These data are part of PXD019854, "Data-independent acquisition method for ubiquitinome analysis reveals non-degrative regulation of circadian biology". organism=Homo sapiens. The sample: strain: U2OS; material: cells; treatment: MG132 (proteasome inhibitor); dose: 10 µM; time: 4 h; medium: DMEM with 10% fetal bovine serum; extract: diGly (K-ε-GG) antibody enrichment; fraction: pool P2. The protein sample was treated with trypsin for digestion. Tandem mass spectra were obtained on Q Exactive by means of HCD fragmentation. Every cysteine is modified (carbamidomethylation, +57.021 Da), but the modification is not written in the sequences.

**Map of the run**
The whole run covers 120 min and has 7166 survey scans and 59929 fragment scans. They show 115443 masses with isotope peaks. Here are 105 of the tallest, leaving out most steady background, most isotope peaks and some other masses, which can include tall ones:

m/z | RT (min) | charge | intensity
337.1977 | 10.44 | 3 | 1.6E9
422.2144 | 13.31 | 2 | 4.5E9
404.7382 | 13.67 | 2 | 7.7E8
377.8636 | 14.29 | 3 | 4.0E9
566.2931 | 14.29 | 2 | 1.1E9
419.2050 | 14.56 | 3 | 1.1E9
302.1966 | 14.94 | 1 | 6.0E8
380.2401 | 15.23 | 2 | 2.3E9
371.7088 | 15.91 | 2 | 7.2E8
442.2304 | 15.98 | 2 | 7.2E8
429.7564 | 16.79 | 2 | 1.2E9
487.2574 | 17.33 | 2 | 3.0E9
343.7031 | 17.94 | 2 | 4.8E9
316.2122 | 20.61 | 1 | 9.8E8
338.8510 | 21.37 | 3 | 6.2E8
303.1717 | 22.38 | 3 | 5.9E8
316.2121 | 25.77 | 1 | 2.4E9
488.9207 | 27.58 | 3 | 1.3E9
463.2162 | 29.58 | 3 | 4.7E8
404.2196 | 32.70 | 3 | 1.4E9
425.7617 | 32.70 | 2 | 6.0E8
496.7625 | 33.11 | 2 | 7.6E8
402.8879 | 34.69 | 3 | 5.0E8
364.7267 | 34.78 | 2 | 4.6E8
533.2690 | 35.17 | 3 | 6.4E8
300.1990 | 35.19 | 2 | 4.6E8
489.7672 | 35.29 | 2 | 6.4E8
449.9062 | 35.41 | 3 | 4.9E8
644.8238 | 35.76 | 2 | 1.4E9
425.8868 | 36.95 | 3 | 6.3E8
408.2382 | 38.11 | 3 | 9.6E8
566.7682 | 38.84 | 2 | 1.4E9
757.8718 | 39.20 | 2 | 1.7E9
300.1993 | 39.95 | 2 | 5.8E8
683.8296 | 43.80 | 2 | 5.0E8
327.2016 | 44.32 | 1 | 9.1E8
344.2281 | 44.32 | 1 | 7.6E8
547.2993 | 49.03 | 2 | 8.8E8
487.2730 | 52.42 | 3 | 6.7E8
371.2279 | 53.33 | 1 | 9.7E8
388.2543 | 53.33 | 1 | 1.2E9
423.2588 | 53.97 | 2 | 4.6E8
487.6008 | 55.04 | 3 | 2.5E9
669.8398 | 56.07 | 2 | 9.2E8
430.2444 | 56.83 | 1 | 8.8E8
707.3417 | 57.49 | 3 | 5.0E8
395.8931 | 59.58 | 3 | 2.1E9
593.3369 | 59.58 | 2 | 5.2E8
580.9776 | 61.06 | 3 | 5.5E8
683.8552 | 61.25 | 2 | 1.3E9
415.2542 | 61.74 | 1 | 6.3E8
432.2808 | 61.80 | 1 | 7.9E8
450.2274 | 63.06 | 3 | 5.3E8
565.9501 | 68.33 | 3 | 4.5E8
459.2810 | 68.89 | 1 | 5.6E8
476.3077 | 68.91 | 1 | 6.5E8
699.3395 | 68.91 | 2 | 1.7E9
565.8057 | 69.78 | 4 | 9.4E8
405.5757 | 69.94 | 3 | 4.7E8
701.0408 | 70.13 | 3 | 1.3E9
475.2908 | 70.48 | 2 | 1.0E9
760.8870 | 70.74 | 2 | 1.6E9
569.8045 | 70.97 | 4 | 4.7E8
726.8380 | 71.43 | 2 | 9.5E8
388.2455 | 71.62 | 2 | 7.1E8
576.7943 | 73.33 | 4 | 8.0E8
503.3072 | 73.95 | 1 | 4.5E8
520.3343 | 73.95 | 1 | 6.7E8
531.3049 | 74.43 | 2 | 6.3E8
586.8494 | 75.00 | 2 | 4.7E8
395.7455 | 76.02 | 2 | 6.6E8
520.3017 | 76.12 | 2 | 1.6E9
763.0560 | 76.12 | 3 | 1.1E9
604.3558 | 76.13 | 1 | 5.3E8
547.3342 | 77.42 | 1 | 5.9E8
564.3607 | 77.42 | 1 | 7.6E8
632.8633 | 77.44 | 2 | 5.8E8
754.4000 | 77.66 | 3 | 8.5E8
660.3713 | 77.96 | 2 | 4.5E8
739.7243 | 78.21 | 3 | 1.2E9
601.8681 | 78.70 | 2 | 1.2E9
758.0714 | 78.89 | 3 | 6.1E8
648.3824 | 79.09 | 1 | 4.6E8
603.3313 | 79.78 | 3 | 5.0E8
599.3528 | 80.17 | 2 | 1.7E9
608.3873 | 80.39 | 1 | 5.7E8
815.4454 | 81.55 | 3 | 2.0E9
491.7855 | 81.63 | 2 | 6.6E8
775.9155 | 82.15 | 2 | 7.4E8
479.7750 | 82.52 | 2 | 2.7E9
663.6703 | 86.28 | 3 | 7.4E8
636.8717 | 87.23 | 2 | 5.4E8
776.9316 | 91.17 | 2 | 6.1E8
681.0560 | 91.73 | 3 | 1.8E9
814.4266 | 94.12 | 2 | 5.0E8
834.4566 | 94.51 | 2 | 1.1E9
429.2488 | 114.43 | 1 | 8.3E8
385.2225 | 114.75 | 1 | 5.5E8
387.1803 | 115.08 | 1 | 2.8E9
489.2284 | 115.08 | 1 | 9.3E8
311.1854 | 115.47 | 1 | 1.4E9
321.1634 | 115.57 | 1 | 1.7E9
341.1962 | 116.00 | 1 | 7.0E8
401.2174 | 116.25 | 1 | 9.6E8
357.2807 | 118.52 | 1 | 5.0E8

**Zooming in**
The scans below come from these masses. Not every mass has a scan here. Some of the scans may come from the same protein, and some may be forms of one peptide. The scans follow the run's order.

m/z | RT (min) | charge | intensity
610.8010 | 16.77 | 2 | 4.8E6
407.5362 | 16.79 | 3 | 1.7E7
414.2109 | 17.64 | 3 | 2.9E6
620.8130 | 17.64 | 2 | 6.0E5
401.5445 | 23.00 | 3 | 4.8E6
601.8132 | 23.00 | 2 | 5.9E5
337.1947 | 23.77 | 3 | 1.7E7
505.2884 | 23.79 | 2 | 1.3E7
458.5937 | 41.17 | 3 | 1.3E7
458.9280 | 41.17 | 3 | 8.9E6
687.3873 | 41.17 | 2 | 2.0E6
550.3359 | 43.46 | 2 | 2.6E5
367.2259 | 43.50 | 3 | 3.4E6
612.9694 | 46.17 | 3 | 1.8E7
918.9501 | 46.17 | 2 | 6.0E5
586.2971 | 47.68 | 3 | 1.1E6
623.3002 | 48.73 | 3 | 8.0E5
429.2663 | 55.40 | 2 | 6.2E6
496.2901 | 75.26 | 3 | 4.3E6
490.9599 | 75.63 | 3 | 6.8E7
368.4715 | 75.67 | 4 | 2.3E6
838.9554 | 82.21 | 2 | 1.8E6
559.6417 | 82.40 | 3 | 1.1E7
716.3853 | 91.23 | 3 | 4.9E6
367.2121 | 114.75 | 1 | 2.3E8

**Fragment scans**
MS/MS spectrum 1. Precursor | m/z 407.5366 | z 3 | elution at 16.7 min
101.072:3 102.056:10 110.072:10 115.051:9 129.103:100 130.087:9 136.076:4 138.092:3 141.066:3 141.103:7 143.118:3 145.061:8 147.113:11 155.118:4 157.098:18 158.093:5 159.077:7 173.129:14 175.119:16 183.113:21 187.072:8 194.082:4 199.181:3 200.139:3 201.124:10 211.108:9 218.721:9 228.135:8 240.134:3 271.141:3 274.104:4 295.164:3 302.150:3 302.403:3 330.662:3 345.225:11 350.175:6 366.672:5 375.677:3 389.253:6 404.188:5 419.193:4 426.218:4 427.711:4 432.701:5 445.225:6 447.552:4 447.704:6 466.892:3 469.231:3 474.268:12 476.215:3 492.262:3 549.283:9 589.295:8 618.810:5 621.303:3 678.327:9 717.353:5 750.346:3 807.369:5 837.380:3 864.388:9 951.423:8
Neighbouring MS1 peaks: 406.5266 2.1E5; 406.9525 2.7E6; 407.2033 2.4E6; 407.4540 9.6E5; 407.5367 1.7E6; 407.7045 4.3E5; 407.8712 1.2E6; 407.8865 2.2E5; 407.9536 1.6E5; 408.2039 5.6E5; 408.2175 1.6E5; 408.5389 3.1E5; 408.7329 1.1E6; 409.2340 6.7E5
Peak annotations: y1 = 147.113 | y2 = 389.253 | y3 = 549.283 | y4 = 678.327 | y5 = 807.369 | y5²⁺ = 404.188 | y6 = 864.388 | y6²⁺ = 432.701 | y7 = 951.423 | y7²⁺ = 476.215 | b2 = 157.098 | y1-NH3 = 130.087 | y4-H2O²⁺ = 330.662 | a2 = 129.103 | int SG = 145.061 | int GE-CO = 159.077 | int LS-CO = 173.129 | int LS-H2O = 183.113 | int GE = 187.072 | int LS = 201.124 | int SGE = 274.104 | imm(E) = 102.056
Interpretation: GVLSGEECK[GG]K
Match confidence: 99%
Other candidates: n/a

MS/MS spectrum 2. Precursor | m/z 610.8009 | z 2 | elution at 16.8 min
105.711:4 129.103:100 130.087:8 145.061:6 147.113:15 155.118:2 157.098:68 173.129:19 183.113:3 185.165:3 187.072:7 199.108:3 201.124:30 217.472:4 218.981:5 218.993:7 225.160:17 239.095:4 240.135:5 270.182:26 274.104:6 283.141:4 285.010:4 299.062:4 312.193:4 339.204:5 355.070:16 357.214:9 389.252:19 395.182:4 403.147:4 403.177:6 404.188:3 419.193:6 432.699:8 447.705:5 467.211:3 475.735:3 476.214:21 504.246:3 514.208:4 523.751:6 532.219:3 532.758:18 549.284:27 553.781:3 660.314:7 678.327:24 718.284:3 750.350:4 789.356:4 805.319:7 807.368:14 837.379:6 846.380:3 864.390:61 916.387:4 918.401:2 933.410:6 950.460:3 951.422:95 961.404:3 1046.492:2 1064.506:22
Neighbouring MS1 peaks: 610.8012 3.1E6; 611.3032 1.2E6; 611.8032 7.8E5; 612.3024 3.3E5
The same neutral mass as scan 1, in a different charge state and at about the same time. The peaks in common include scan 1's y3, y4, y5, y5²⁺, y6, y6²⁺, y7 and y7²⁺.
Peak annotations: y1 = 147.113 | y2 = 389.252 | y3 = 549.284 | y4 = 678.327 | y5 = 807.368 | y5²⁺ = 404.188 | y6 = 864.390 | y6²⁺ = 432.699 | y7 = 951.422 | y7²⁺ = 476.214 | y8 = 1064.506 | y8²⁺ = 532.758 | b2 = 157.098 | b3 = 270.182 | b4 = 357.214 | y1-NH3 = 130.087 | y4-H2O = 660.314 | y5-H2O = 789.356 | y5-H2O²⁺ = 395.182 | y6-H2O = 846.380 | y7-H2O = 933.410 | y7-H2O²⁺ = 467.211 | y8-H2O = 1046.492 | y8-H2O²⁺ = 523.751 | b4-H2O = 339.204 | a2 = 129.103 | int SG = 145.061 | int LS-CO = 173.129 | int LS-H2O = 183.113 | int GE = 187.072 | int LS = 201.124 | int SGE = 274.104 | int SGEE = 403.147 | int CK[GG] = 403.177 | int ECK[GG]-H2O = 514.208 | int ECK[GG] = 532.219
Interpretation: GVLSGEECK[GG]K
Match confidence: 99%
Other candidates: n/a

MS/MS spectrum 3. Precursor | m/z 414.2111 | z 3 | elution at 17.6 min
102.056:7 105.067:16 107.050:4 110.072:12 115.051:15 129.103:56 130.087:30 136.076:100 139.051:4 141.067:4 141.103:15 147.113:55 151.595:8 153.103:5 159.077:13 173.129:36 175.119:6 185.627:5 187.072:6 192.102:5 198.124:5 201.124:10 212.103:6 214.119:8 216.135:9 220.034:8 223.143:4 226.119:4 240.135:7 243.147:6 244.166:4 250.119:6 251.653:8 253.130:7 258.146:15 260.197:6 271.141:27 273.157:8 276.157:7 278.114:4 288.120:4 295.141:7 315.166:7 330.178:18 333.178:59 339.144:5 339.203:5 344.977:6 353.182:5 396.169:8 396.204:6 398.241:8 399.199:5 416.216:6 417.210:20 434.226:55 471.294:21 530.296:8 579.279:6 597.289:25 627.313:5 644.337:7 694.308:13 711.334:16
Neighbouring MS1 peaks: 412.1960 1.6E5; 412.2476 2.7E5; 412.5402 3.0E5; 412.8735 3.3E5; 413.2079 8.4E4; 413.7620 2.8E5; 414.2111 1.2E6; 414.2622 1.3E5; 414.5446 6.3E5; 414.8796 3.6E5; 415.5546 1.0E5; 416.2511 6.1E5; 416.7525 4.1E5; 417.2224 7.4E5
Peak annotations: y1 = 147.113 | y2 = 276.157 | y3 = 333.178 | y4 = 434.226 | y5 = 597.289 | y6 = 711.334 | b2 = 330.178 | b3 = 417.210 | b4 = 530.296 | b5 = 644.337 | y1-H2O = 129.103 | y1-NH3 = 130.087 | y2-H2O = 258.146 | y3-H2O = 315.166 | y4-H2O = 416.216 | y5-H2O = 579.279 | y6-NH3 = 694.308 | b3-H2O = 399.199 | b5-NH3 = 627.313 | int TG-H2O = 141.067 | int TG = 159.077 | int SL-CO = 173.129 | int GE = 187.072 | int SL = 201.124 | int NY-CO = 250.119 | int NY = 278.114 | int TGE = 288.120 | imm(E) = 102.056 | imm(Y) = 136.076
Interpretation: SK[GG]SLNYTGEK
Match confidence: 98%
Other candidates: n/a

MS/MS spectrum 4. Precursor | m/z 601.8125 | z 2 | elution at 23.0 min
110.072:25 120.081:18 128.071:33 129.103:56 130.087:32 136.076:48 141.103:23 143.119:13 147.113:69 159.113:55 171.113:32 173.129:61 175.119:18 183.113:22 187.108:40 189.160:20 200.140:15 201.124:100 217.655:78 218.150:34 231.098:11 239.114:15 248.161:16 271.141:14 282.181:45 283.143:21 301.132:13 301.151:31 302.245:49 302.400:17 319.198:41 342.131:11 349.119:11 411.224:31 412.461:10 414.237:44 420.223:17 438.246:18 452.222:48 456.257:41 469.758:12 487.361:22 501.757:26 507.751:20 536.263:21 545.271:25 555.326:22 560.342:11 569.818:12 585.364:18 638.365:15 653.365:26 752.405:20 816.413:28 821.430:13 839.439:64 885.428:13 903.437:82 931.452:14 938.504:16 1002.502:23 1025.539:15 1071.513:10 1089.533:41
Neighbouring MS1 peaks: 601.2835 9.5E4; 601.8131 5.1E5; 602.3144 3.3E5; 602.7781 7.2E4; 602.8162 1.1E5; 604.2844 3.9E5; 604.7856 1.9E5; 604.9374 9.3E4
Peak annotations: y1 = 147.113 | y2 = 218.150 | y3 = 319.198 | y4 = 456.257 | y5 = 555.326 | y8 = 903.437 | y8²⁺ = 452.222 | y9 = 1002.502 | y9²⁺ = 501.757 | y10 = 1089.533 | y10²⁺ = 545.271 | b2 = 201.124 | y1-H2O = 129.103 | y1-NH3 = 130.087 | y2-H2O = 200.140 | y4-H2O = 438.246 | y6-CH4SO = 638.365 | y7-CH4SO = 752.405 | y8-CH4SO = 839.439 | y8-H2O = 885.428 | y8-CH4SO²⁺ = 420.223 | y9-CH4SO = 938.504 | y9-CH4SO²⁺ = 469.758 | y10-CH4SO = 1025.539 | y10-H2O²⁺ = 536.263 | b2-H2O = 183.113 | b3-H2O = 282.181 | a2 = 173.129 | precursor-CH4SO²⁺ = 569.818 | int SV-CO = 159.113 | int SV = 187.108 | int HT = 239.114 | int VSN-H2O = 283.143 | int VSN = 301.151 | int SNM[Oxidation] = 349.119 | imm(H) = 110.072
Interpretation: LSVSNM[Oxidation]VHTAK
Match confidence: 99%
Other candidates: n/a

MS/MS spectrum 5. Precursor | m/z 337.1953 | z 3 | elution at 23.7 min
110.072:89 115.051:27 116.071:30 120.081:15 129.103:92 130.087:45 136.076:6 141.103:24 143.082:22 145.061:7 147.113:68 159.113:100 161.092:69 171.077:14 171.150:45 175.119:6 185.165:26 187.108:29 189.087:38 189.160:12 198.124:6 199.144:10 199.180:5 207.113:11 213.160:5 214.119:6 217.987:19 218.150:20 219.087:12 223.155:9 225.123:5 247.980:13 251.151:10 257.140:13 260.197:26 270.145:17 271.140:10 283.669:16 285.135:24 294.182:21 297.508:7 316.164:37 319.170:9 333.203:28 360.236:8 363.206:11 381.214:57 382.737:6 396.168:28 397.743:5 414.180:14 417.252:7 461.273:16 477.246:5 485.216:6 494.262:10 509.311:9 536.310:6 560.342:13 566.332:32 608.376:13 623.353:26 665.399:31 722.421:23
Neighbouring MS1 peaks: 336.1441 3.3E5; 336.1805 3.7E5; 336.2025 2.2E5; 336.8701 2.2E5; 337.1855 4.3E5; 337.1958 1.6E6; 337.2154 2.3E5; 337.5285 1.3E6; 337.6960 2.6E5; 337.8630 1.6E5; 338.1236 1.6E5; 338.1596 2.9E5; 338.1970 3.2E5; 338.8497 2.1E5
Peak annotations: y1 = 147.113 | y2 = 294.182 | y3 = 381.214 | y4 = 623.353 | y5 = 722.421 | b2 = 189.087 | y1-H2O = 129.103 | y1-NH3 = 130.087 | y3-H2O = 363.206 | b2-H2O = 171.077 | b3-H2O = 270.145 | a2 = 161.092 | int K[GG]SF = 477.246 | imm(F) = 120.081
Interpretation: TSVVK[GG]SFK
Match confidence: 99%
Other candidates: n/a

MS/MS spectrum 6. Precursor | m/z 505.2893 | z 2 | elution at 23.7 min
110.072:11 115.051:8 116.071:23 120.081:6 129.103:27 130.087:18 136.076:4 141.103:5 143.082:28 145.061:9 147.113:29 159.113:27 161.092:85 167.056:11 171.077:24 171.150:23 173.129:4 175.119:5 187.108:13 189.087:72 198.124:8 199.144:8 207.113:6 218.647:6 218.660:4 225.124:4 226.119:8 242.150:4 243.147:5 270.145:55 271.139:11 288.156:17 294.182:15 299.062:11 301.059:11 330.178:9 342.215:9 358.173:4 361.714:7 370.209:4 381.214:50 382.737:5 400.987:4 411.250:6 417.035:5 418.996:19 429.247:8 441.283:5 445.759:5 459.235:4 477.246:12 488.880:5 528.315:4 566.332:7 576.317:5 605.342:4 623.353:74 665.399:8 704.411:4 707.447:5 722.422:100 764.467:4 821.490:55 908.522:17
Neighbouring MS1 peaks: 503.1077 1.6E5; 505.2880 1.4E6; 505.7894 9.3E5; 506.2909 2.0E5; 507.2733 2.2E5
Same neutral mass as scan 5, in a different charge state and at about the same time. The peaks in common include scan 5's b2, y1, y2, y3, y4 and y5.
Peak annotations: y1 = 147.113 | y2 = 294.182 | y3 = 381.214 | y4 = 623.353 | y5 = 722.422 | y5²⁺ = 361.714 | y6 = 821.490 | y6²⁺ = 411.250 | y7 = 908.522 | b2 = 189.087 | b3 = 288.156 | y1-H2O = 129.103 | y1-NH3 = 130.087 | y4-H2O = 605.342 | y5-H2O = 704.411 | y7-H2O²⁺ = 445.759 | b2-H2O = 171.077 | b3-H2O = 270.145 | a2 = 161.092 | int SV-CO = 159.113 | int VV-CO = 171.150 | int SV = 187.108 | int VV = 199.144 | int K[GG]S = 330.178 | int VK[GG] = 342.215 | int VK[GG]S = 429.247 | int VVK[GG] = 441.283 | int K[GG]SF-H2O = 459.235 | int K[GG]SF = 477.246 | int SVVK[GG] = 528.315 | int VK[GG]SF = 576.317 | imm(F) = 120.081
Interpretation: TSVVK[GG]SFK
Match confidence: 99%
Other candidates: n/a

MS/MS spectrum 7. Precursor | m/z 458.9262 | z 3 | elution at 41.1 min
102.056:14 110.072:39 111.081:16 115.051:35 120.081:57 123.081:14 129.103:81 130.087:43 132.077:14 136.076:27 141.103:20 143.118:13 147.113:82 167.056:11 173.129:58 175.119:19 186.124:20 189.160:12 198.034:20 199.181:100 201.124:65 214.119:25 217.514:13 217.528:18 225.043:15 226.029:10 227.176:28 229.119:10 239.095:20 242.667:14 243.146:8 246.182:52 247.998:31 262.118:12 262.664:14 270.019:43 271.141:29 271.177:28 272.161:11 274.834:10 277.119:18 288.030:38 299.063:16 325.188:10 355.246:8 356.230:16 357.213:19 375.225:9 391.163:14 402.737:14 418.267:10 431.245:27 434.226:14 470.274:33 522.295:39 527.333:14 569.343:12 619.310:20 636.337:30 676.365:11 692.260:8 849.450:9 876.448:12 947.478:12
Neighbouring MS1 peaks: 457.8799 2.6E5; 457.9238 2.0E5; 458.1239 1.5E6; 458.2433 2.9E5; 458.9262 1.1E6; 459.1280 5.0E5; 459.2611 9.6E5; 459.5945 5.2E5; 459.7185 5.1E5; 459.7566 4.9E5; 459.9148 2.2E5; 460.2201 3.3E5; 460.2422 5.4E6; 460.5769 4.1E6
Peak annotations: y1 = 147.113 | y4 = 434.226 | y5 = 676.365 | y7 = 876.448 | y8 = 947.478 | b2 = 227.176 | y1-H2O = 129.103 | y1-NH3 = 130.087 | a2 = 199.181 | imm(E) = 102.056
Interpretation: ILSLAAEK[GG]TADK selected as M+1
Match confidence: 99%
Other candidates: n/a

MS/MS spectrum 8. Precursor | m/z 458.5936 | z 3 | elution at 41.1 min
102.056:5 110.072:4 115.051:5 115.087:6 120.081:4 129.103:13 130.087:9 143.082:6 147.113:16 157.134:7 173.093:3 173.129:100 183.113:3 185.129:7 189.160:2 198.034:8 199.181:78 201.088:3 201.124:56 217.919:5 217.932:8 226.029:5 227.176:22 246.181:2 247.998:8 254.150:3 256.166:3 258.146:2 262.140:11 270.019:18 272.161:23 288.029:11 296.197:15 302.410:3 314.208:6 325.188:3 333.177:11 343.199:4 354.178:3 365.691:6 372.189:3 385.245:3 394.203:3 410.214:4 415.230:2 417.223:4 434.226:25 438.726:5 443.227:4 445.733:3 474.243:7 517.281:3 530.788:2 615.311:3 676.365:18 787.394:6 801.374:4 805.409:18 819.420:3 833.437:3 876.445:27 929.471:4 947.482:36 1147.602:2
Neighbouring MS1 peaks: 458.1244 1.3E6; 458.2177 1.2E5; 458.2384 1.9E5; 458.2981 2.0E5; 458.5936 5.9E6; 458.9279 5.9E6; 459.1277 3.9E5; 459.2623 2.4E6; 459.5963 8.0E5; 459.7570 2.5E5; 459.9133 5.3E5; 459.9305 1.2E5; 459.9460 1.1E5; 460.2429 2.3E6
Peak annotations: y1 = 147.113 | y2 = 262.140 | y3 = 333.177 | y4 = 434.226 | y5 = 676.365 | y6 = 805.409 | y7 = 876.445 | y7²⁺ = 438.726 | y8 = 947.482 | y8²⁺ = 474.243 | y9²⁺ = 530.788 | y10 = 1147.602 | b2 = 227.176 | b3 = 314.208 | y1-H2O = 129.103 | y1-NH3 = 130.087 | y6-H2O = 787.394 | y6-H2O²⁺ = 394.203 | y8-H2O = 929.471 | b3-H2O = 296.197 | a2 = 199.181 | int AA-CO = 115.087 | int AA = 143.082 | int LA-CO = 157.134 | int TA = 173.093 | int LS-CO = 173.129 | int LS-H2O = 183.113 | int LA = 185.129 | int AE = 201.088 | int LS = 201.124 | int SLA-H2O = 254.150 | int LAA = 256.166 | int SLA = 272.161 | int SLAA = 343.199 | int EK[GG]-H2O = 354.178 | int EK[GG] = 372.189 | int LSLA = 385.245 | int K[GG]TA = 415.230 | int AEK[GG] = 443.227 | imm(E) = 102.056
Interpretation: ILSLAAEK[GG]TADK
Match confidence: 99%
Other candidates: n/a

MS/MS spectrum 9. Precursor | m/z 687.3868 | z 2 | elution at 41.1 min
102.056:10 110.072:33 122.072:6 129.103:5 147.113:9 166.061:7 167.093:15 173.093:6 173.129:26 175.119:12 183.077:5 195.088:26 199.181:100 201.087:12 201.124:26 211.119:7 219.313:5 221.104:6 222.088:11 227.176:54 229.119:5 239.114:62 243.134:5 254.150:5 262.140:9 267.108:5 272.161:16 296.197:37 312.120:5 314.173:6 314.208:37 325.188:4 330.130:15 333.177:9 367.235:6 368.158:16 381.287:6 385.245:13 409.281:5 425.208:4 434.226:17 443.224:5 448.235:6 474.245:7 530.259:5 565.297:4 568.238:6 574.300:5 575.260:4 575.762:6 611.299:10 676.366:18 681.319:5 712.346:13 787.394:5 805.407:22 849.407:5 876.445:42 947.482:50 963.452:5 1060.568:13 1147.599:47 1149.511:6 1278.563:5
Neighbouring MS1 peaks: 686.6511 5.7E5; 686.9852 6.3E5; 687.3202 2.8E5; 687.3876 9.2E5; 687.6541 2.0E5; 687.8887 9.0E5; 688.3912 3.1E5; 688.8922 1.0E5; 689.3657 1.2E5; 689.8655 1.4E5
The same neutral mass as scan 8, in a different charge state and at about the same time. The peaks in common include that scan's y3, y4, y5, y6, y7, y8, y8²⁺ and y10.
Peak annotations: y1 = 147.113 | y2 = 262.140 | y3 = 333.177 | y4 = 434.226 | y5 = 676.366 | y6 = 805.407 | y7 = 876.445 | y8 = 947.482 | y8²⁺ = 474.245 | y9 = 1060.568 | y10 = 1147.599 | y10²⁺ = 574.300 | b2 = 227.176 | b3 = 314.208 | y1-H2O = 129.103 | y6-H2O = 787.394 | y10-H2O²⁺ = 565.297 | b3-H2O = 296.197 | b4-H2O = 409.281 | a2 = 199.181 | int TA = 173.093 | int LS-CO = 173.129 | int AE-H2O = 183.077 | int AE = 201.087 | int LS = 201.124 | int SLA-H2O = 254.150 | int SLA = 272.161 | int LSLA = 385.245 | int AEK[GG] = 443.224 | int K[GG]TAD = 530.259 | imm(E) = 102.056
Interpretation: ILSLAAEK[GG]TADK
Match confidence: 99%
Other candidates: n/a
Probable second peptide in the scan: THEAEIVEGENHTYCIR [z=3] - y1 = 175.119 | b2 = 239.114 | b3 = 368.158 | y3 = 448.235 | b5 = 568.238 | y4 = 611.299 | b6 = 681.319 | y5 = 712.346 | y6 = 849.407 | y7 = 963.452 | y9 = 1149.511 | y10 = 1278.563

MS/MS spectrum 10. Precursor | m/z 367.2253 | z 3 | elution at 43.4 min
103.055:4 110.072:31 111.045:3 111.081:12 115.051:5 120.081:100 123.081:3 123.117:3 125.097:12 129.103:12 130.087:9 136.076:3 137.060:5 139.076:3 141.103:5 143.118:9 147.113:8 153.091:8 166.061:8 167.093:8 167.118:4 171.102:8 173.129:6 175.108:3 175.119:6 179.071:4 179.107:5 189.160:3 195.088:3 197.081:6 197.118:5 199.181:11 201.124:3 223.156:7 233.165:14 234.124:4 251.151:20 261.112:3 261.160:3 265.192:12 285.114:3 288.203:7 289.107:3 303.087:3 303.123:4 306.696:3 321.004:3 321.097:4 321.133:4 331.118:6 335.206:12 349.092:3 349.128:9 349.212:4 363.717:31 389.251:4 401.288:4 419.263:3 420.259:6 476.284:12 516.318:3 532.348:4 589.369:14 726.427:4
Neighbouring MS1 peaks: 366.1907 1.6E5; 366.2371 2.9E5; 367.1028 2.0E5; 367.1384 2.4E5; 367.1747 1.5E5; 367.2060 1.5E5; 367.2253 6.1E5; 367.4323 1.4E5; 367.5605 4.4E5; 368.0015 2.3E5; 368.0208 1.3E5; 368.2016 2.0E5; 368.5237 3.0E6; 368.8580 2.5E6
Peak annotations: y1 = 147.113 | y2 = 389.251 | y3 = 476.284 | y4 = 589.369 | y5 = 726.427 | y5²⁺ = 363.717 | y6²⁺ = 420.259 | b2 = 261.160 | y1-H2O = 129.103 | y1-NH3 = 130.087 | a2 = 233.165 | int LS-CO = 173.129 | int LS = 201.124 | int IH-CO = 223.156 | int IH = 251.151 | imm(H) = 110.072 | imm(F) = 120.081
Interpretation: FLIHLSK[GG]K
Match confidence: 99%
Other candidates: n/a

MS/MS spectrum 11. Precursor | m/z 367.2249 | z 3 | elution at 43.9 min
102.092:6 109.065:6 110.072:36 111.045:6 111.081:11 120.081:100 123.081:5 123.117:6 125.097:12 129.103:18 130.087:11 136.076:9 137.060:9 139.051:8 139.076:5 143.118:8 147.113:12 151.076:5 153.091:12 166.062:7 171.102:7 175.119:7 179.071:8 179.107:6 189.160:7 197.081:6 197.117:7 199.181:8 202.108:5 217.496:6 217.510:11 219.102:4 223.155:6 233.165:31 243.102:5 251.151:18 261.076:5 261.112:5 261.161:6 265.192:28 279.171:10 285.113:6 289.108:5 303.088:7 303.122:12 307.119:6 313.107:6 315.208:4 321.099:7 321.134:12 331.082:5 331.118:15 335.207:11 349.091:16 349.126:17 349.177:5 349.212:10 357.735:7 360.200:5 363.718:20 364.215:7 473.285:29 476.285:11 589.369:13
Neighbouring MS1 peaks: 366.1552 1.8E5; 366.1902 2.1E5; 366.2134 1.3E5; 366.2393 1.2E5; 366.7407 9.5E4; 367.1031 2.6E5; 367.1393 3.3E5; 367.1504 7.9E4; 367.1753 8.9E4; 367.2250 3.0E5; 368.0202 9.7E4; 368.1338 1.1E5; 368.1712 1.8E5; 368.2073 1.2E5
The same precursor as scan 10. Recurring here: that scan's b2, y1, y3, y4 and y5²⁺.
Peak annotations: y1 = 147.113 | y3 = 476.285 | y4 = 589.369 | y5²⁺ = 363.718 | b2 = 261.161 | y1-H2O = 129.103 | y1-NH3 = 130.087 | a2 = 233.165 | imm(H) = 110.072 | imm(F) = 120.081
Interpretation: FLIHLSK[GG]K
Match confidence: 95%
Other candidates: n/a

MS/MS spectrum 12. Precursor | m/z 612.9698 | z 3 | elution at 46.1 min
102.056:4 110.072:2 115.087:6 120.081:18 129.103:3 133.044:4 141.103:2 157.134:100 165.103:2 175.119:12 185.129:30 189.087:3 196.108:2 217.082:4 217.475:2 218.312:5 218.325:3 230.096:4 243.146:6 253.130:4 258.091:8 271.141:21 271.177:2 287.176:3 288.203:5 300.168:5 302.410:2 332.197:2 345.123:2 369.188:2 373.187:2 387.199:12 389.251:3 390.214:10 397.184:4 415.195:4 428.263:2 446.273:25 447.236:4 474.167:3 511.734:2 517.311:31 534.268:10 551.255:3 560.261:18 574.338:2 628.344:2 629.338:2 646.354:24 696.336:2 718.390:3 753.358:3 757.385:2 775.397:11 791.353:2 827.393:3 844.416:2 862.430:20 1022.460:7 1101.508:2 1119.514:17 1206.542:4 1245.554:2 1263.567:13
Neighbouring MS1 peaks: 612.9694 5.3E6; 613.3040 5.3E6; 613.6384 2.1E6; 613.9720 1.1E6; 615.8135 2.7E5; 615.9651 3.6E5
Peak annotations: y1 = 175.119 | y2 = 288.203 | y3 = 389.251 | y4 = 446.273 | y5 = 517.311 | y6 = 646.354 | y7 = 775.397 | y8 = 862.430 | y9 = 1022.460 | y9²⁺ = 511.734 | y10 = 1119.514 | y10²⁺ = 560.261 | y11 = 1206.542 | y12 = 1263.567 | y13²⁺ = 753.358 | b2 = 185.129 | b3 = 332.197 | b4 = 574.338 | b6 = 718.390 | y2-NH3 = 271.177 | y4-H2O = 428.263 | y6-H2O = 628.344 | y7-H2O = 757.385 | y8-H2O = 844.416 | y10-H2O = 1101.508 | y10-H2O²⁺ = 551.255 | y12-H2O = 1245.554 | a2 = 157.134 | int SE-CO = 189.087 | int SE = 217.082 | int PC-CO = 230.096 | int PC = 258.091 | int K[GG]G = 300.168 | int SPC = 345.123 | int K[GG]GS-H2O = 369.188 | int K[GG]GS = 387.199 | int FK[GG] = 390.214 | int FK[GG]G = 447.236 | int PCSE = 474.167 | int FK[GG]GS = 534.268 | imm(E) = 102.056 | imm(F) = 120.081 | imm(C(cam)) = 133.044
Interpretation: AIFK[GG]GSPCSEEAGTLR
Match confidence: 99%
Other candidates: n/a

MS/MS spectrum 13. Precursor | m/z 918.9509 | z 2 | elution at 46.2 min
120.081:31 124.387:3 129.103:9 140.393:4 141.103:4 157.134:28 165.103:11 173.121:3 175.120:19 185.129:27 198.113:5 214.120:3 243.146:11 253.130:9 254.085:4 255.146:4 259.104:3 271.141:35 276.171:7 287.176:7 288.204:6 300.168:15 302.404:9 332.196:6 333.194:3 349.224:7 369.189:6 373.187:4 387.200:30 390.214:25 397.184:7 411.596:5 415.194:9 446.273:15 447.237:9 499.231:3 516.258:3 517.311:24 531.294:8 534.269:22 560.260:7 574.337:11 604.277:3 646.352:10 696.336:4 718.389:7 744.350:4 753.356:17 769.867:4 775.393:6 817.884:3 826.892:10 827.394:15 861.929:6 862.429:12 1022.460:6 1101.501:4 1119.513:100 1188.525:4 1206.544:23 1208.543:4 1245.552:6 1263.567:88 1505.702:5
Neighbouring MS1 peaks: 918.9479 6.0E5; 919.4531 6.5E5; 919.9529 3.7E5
Same neutral mass as scan 12, at another charge and at about the same time. Shared peaks include that scan's y7, y8, y9, y10, y10²⁺, y11, y12 and y13²⁺.
Peak annotations: y1 = 175.120 | y2 = 288.204 | y4 = 446.273 | y5 = 517.311 | y6 = 646.352 | y7 = 775.393 | y8 = 862.429 | y9 = 1022.460 | y10 = 1119.513 | y10²⁺ = 560.260 | y11 = 1206.544 | y12 = 1263.567 | y13 = 1505.702 | y13²⁺ = 753.356 | y14²⁺ = 826.892 | b2 = 185.129 | b3 = 332.196 | b4 = 574.337 | b6 = 718.389 | y10-H2O = 1101.501 | y11-H2O = 1188.525 | y12-H2O = 1245.552 | y13-H2O²⁺ = 744.350 | y14-H2O²⁺ = 817.884 | a2 = 157.134 | int K[GG]G = 300.168 | int K[GG]GS-H2O = 369.189 | int K[GG]GS = 387.200 | int FK[GG] = 390.214 | int FK[GG]G = 447.237 | int FK[GG]GS = 534.269 | imm(F) = 120.081 | y14²⁺ isotope = 827.394
Interpretation: AIFK[GG]GSPCSEEAGTLR
Match confidence: 99%
Other candidates: n/a

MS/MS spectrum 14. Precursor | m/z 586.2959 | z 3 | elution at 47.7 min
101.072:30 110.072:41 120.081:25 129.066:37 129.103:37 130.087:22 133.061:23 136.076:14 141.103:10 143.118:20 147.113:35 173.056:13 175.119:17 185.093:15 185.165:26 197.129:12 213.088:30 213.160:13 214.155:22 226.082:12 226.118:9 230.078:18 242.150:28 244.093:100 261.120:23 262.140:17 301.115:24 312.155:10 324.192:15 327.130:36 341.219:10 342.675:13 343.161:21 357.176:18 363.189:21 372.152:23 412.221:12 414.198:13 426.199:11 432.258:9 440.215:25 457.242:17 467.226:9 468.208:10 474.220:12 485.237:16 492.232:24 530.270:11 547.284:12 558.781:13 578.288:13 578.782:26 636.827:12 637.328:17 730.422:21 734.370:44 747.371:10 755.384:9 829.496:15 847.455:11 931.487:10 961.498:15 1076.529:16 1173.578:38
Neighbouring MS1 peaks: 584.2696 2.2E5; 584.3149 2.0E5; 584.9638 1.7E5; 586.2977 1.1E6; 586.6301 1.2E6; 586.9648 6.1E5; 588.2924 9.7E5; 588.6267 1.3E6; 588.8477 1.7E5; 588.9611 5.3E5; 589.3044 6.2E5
Peak annotations: y1 = 147.113 | y2 = 262.140 | y3 = 363.189 | y4 = 492.232 | y5 = 734.370 | y6 = 847.455 | y7 = 961.498 | y8 = 1076.529 | y9 = 1173.578 | y10²⁺ = 636.827 | b2 = 129.066 | b3 = 244.093 | b4 = 372.152 | b5 = 485.237 | y1-H2O = 129.103 | y1-NH3 = 130.087 | y4-H2O = 474.220 | y9-H2O²⁺ = 578.288 | y9-NH3²⁺ = 578.782 | b3-H2O = 226.082 | b5-H2O = 467.226 | b5-NH3 = 468.208 | a2 = 101.072 | a5 = 457.242 | int GD = 173.056 | int PD-CO = 185.093 | int LV-CO = 185.165 | int VP = 197.129 | int PD = 213.088 | int LV = 213.160 | int QL-CO = 214.155 | int DN = 230.078 | int QL = 242.150 | int GDQ = 301.115 | int VPD = 312.155 | int PDN = 327.130 | int QLV = 341.219 | int DNL = 343.161 | int DQL = 357.176 | int GDQL = 414.198 | int VPDN = 426.199 | int PDNL = 440.215 | y10²⁺ isotope = 637.328
Interpretation: AGDQLVPDNLK[GG]ETDK
Match confidence: 99%
Other candidates: n/a

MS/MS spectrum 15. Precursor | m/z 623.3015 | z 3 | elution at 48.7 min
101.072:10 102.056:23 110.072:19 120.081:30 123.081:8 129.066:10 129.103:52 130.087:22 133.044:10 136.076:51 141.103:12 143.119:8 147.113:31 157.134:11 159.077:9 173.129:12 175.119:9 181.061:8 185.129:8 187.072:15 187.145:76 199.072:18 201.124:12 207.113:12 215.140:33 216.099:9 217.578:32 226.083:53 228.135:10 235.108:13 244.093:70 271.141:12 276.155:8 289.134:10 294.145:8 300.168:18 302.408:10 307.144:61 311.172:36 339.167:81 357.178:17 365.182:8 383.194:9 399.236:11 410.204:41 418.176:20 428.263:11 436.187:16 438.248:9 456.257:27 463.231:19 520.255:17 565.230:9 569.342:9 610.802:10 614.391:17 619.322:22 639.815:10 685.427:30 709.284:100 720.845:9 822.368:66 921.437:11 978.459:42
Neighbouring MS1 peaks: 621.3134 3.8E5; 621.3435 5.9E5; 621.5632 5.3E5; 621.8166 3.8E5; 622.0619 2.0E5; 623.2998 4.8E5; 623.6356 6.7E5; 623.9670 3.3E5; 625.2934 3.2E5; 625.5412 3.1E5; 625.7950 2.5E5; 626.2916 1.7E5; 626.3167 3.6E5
Peak annotations: y1 = 147.113 | y2 = 307.144 | y3 = 436.187 | y4 = 565.230 | y6 = 709.284 | y7 = 822.368 | y8 = 921.437 | y9 = 978.459 | y10²⁺ = 610.802 | y12²⁺ = 720.845 | b2 = 244.093 | b3 = 357.178 | y1-H2O = 129.103 | y1-NH3 = 130.087 | y2-H2O = 289.134 | y3-H2O = 418.176 | b2-H2O = 226.083 | b3-H2O = 339.167 | b4-H2O = 410.204 | a1 = 102.056 | a2 = 216.099 | int LA-CO = 157.134 | int GE-CO = 159.077 | int LS-CO = 173.129 | int LA = 185.129 | int GE = 187.072 | int LS = 201.124 | int AY-CO = 207.113 | int NL = 228.135 | int AY = 235.108 | int GK[GG] = 300.168 | int K[GG]GV = 399.236 | int GK[GG]GV = 456.257 | int YGK[GG] = 463.231 | int YGK[GG]G = 520.255 | imm(C(cam)) = 133.044 | imm(Y) = 136.076
Interpretation: ENLAYGK[GG]GVLSGEECK
Match confidence: 99%
Other candidates: n/a

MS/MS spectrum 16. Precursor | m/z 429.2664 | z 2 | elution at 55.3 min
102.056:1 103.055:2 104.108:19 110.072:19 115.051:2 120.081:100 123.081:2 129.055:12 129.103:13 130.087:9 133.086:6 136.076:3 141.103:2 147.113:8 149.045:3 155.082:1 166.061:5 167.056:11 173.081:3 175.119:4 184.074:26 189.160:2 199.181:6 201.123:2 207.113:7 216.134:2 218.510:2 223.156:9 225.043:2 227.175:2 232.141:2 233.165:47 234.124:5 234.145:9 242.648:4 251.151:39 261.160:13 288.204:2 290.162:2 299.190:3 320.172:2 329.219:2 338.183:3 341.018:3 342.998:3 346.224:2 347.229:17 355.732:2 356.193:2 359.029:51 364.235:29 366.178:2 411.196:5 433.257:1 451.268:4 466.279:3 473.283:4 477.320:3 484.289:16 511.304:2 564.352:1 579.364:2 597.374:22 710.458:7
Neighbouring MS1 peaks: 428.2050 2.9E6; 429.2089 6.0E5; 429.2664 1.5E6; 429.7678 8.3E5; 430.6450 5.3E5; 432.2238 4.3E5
Compared with scan 11, this peptide measures about 242.13 Da lighter. Recurring here: scan 11's b2 and y1. Shifted by that mass, divided by the ion's charge: that scan's y3 to 234.145 (y2 here), y4 to 347.229 (y3 here), y5²⁺ to 242.648 (y4²⁺ here).
Peak annotations: y1 = 147.113 | y2 = 234.145 | y3 = 347.229 | y4 = 484.289 | y4²⁺ = 242.648 | y5 = 597.374 | y5²⁺ = 299.190 | y6 = 710.458 | y6²⁺ = 355.732 | b2 = 261.160 | b4 = 511.304 | y1-H2O = 129.103 | y1-NH3 = 130.087 | y2-H2O = 216.134 | y3-H2O = 329.219 | y4-H2O = 466.279 | y5-H2O = 579.364 | a2 = 233.165 | int LI-CO = 199.181 | int LS = 201.123 | int IH-CO = 223.156 | int LI = 227.175 | int IH = 251.151 | int HLS-H2O = 320.172 | int HLS = 338.183 | int LIH = 364.235 | int IHLS = 451.268 | int LIHL = 477.320 | imm(H) = 110.072 | imm(F) = 120.081
Interpretation: FLIHLSK
Match confidence: 99%
Other candidates: n/a

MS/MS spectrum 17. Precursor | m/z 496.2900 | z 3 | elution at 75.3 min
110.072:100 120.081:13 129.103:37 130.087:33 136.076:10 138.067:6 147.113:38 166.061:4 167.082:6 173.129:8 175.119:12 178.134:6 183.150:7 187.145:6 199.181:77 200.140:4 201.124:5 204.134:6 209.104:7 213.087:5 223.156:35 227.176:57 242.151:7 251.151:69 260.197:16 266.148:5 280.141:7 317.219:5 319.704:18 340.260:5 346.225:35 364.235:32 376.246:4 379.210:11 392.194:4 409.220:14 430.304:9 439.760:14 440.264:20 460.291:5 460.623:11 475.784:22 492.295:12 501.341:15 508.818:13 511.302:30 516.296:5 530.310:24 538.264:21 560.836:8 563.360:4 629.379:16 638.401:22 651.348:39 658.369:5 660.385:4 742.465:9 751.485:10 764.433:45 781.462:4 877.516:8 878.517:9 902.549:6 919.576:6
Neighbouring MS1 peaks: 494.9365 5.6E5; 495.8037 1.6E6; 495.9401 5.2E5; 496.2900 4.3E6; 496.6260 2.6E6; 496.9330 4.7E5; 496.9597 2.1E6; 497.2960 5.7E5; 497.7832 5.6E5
Peak annotations: y1 = 147.113 | y2 = 260.197 | y4 = 430.304 | y5 = 501.341 | y6 = 638.401 | y6²⁺ = 319.704 | y7 = 751.485 | y7²⁺ = 376.246 | b2 = 251.151 | b3 = 364.235 | y1-H2O = 129.103 | y1-NH3 = 130.087 | b3-H2O = 346.225 | a2 = 223.156 | int AAV = 242.151 | int HAA = 280.141 | int HAAV = 379.210 | imm(H) = 110.072
Interpretation: HLLP[Oxidation]CVIHAAVLK
Match confidence: 75%
Other candidates: something unlisted (prob. 25%)

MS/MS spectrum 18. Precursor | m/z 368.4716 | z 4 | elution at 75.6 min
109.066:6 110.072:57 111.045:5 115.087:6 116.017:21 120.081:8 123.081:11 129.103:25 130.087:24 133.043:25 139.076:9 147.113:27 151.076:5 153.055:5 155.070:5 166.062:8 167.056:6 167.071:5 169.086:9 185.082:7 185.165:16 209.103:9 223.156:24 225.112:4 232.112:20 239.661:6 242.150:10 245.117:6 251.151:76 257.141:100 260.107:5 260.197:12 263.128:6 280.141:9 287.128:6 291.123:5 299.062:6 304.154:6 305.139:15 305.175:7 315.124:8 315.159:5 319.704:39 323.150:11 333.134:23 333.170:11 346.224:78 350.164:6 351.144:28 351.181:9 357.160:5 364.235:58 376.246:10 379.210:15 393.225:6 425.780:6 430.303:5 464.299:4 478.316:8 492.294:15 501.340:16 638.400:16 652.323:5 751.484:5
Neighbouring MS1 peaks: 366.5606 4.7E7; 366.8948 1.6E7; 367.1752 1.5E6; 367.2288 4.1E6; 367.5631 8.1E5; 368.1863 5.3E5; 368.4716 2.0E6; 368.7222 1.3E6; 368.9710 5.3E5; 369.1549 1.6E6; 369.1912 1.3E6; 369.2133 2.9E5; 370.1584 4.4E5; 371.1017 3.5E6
Peak annotations: y1 = 147.113 | y2 = 260.197 | y4 = 430.303 | y5 = 501.340 | y6 = 638.400 | y6²⁺ = 319.704 | y7 = 751.484 | y7²⁺ = 376.246 | y8²⁺ = 425.780 | b2 = 251.151 | b3 = 364.235 | y1-H2O = 129.103 | y1-NH3 = 130.087 | b3-H2O = 346.224 | a2 = 223.156 | int HA = 209.103 | int CV-CO = 232.112 | int AAV = 242.150 | int CV = 260.107 | int HAA = 280.141 | int PCV = 357.160 | int HAAV = 379.210 | int IHAA = 393.225 | imm(H) = 110.072 | imm(C(cam)) = 133.043
Interpretation: HLLPCVIHAAVLK
Match confidence: 99%
Other candidates: n/a

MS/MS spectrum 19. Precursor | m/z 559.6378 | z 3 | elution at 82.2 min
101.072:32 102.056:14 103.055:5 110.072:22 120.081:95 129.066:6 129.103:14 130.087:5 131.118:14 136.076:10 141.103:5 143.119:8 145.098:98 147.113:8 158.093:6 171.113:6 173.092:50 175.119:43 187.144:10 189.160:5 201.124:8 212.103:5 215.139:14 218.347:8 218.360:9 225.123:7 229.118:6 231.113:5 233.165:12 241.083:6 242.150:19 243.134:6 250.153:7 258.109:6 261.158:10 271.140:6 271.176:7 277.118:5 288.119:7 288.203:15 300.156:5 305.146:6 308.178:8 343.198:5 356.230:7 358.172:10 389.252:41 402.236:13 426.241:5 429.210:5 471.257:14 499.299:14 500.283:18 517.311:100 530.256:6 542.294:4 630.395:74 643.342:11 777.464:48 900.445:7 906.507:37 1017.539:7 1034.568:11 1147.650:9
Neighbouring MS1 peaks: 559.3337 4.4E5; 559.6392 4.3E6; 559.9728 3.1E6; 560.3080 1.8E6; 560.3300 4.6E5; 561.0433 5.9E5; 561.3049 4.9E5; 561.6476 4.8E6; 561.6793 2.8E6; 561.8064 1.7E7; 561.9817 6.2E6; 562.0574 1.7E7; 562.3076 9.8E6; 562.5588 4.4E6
Peak annotations: y1 = 175.119 | y2 = 288.203 | y3 = 389.252 | y4 = 517.311 | y5 = 630.395 | y6 = 777.464 | y7 = 906.507 | y8 = 1034.568 | y9 = 1147.650 | b2 = 173.092 | b3 = 288.119 | b4 = 530.256 | b5 = 643.342 | b7 = 900.445 | y1-NH3 = 158.093 | y2-NH3 = 271.176 | y4-H2O = 499.299 | y4-NH3 = 500.283 | y4-H2O²⁺ = 250.153 | y8-NH3 = 1017.539 | a2 = 145.098 | int TL-CO = 187.144 | int TL = 215.139 | int FL-CO = 233.165 | int LQ = 242.150 | int QE = 258.109 | int FL = 261.158 | int EF = 277.118 | int LQT = 343.198 | int K[GG]L = 356.230 | int DK[GG] = 358.172 | int ADK[GG] = 429.210 | int DK[GG]L = 471.257 | int ADK[GG]L = 542.294 | imm(Q) = 101.072 | imm(E) = 102.056 | imm(F) = 120.081
Interpretation: TADK[GG]LQEFLQTLR
Match confidence: 99%
Other candidates: n/a

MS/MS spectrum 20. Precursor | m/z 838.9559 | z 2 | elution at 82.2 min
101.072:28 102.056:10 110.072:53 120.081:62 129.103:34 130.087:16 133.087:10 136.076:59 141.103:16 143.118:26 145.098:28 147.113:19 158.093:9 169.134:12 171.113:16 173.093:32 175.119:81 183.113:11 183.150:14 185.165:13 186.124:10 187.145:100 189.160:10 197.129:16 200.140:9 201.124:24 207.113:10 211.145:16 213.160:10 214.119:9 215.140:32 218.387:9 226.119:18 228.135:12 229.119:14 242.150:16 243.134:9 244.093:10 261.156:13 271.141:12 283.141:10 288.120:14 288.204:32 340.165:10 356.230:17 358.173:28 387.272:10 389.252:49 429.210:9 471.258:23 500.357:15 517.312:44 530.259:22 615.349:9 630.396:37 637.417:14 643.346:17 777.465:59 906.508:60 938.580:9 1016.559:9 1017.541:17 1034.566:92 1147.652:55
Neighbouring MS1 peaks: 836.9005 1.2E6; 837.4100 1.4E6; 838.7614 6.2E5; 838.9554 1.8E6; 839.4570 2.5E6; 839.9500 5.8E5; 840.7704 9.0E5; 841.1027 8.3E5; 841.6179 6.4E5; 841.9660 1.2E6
Same neutral mass as scan 19, in a different charge state and at about the same time. Recurring here: that scan's y2, y3, y4, y5, y6, y7, y8 and y9.
Peak annotations: y1 = 175.119 | y2 = 288.204 | y3 = 389.252 | y4 = 517.312 | y5 = 630.396 | y6 = 777.465 | y7 = 906.508 | y8 = 1034.566 | y9 = 1147.652 | b2 = 173.093 | b3 = 288.120 | b4 = 530.259 | b5 = 643.346 | y1-NH3 = 158.093 | y8-H2O = 1016.559 | y8-NH3 = 1017.541 | a2 = 145.098 | a5 = 615.349 | int TL-CO = 187.145 | int TL-H2O = 197.129 | int TL = 215.140 | int LQ = 242.150 | int K[GG]L = 356.230 | int DK[GG] = 358.173 | int ADK[GG] = 429.210 | int DK[GG]L = 471.258 | imm(Q) = 101.072 | imm(E) = 102.056 | imm(F) = 120.081
Interpretation: TADK[GG]LQEFLQTLR
Match confidence: 99%
Other candidates: n/a

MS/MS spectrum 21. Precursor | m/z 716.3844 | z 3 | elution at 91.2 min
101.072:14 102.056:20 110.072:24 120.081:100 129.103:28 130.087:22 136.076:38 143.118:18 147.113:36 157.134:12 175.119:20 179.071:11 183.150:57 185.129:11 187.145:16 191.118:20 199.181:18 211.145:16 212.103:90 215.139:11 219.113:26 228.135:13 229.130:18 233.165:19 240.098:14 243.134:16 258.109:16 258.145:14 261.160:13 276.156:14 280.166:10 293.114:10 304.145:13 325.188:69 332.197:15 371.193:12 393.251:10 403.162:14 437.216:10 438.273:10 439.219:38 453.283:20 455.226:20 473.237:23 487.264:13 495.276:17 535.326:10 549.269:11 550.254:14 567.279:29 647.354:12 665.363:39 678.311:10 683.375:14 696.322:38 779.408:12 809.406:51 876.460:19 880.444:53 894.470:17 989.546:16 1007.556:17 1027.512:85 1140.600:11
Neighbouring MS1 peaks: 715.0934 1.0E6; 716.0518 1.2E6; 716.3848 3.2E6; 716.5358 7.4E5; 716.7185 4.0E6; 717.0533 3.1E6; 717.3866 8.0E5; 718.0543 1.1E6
Peak annotations: y1 = 147.113 | y2 = 276.156 | y3 = 439.219 | y4 = 567.279 | y5 = 696.322 | y6 = 809.406 | y7 = 880.444 | y8 = 1027.512 | y9 = 1140.600 | b3 = 473.237 | b5 = 683.375 | b7 = 894.470 | b8 = 1007.556 | y1-H2O = 129.103 | y1-NH3 = 130.087 | y2-H2O = 258.145 | y4-H2O = 549.269 | y4-NH3 = 550.254 | y5-H2O = 678.311 | b3-H2O = 455.226 | b5-H2O = 665.363 | b7-H2O = 876.460 | b8-H2O = 989.546 | b8-H2O²⁺ = 495.276 | a1 = 102.056 | int AI-CO = 157.134 | int PI-CO = 183.150 | int AI = 185.129 | int FA-CO = 191.118 | int PI = 211.145 | int PN = 212.103 | int IE-CO = 215.139 | int FA = 219.113 | int NL = 228.135 | int IF-CO = 233.165 | int EQ-H2O = 240.098 | int IE = 243.134 | int EQ = 258.109 | int IF = 261.160 | int YE = 293.114 | int IPN = 325.188 | int IFA = 332.197 | int IEQ = 371.193 | int IPNL = 438.273 | int K[GG]PI = 453.283 | int PIPNL = 535.326 | imm(Q) = 101.072 | imm(F) = 120.081 | imm(Y) = 136.076
Interpretation: ETK[GG]PIPNLIFAIEQYEK
Match confidence: 99%
Other candidates: n/a

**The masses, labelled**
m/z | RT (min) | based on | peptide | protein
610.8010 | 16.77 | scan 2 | GVLSGEECK[GG]K | FANCI
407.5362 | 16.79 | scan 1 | GVLSGEECK[GG]K | FANCI
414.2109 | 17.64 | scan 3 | SK[GG]SLNYTGEK | FANCI
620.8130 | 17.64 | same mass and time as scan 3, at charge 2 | SK[GG]SLNYTGEK | FANCI
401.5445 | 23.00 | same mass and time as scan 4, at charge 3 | LSVSNM[Oxidation]VHTAK | RAB3GAP1
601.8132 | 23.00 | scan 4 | LSVSNM[Oxidation]VHTAK | RAB3GAP1
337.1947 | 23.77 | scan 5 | TSVVK[GG]SFK | FANCI
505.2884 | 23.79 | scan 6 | TSVVK[GG]SFK | FANCI
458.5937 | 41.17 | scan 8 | ILSLAAEK[GG]TADK | FANCI
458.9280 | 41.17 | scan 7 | ILSLAAEK[GG]TADK selected as M+1 | FANCI
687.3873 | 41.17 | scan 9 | ILSLAAEK[GG]TADK | FANCI
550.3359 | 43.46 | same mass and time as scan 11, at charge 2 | FLIHLSK[GG]K | FANCI
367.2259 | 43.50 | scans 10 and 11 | FLIHLSK[GG]K | FANCI
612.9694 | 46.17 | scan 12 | AIFK[GG]GSPCSEEAGTLR | FANCI
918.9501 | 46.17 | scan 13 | AIFK[GG]GSPCSEEAGTLR | FANCI
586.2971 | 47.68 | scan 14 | AGDQLVPDNLK[GG]ETDK | RAB3GAP1
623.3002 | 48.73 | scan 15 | ENLAYGK[GG]GVLSGEECK | FANCI
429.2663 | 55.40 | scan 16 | FLIHLSK | FANCI
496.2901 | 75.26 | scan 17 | HLLP[Oxidation]CVIHAAVLK (uncertain) | RAB3GAP1, if the peptide is right
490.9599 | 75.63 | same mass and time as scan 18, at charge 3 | HLLPCVIHAAVLK | RAB3GAP1
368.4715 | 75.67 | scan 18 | HLLPCVIHAAVLK | RAB3GAP1
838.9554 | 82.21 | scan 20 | TADK[GG]LQEFLQTLR | FANCI
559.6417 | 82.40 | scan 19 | TADK[GG]LQEFLQTLR | FANCI
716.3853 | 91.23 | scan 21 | ETK[GG]PIPNLIFAIEQYEK | FANCI
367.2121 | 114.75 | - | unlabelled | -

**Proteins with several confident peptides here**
- Scans 1, 2, 3, 5, 6, 7, 8, 9, 10, 11, 12, 13, 15, 16, 19, 20 and 21: 10 peptides of Fanconi anemia group I protein (FANCI, Q9NVI1). These scans cover residues 5-25, 49-64, 142-158, 332-339, 1220-1229 and 1246-1270 of its 1328 residues.
- Scans 4, 14 and 18: 3 peptides of Rab3 GTPase-activating protein catalytic subunit (RAB3GAP1, Q15042). These scans cover residues 378-388, 552-566 and 779-791 of its 981 residues. Scan 17 may belong here too.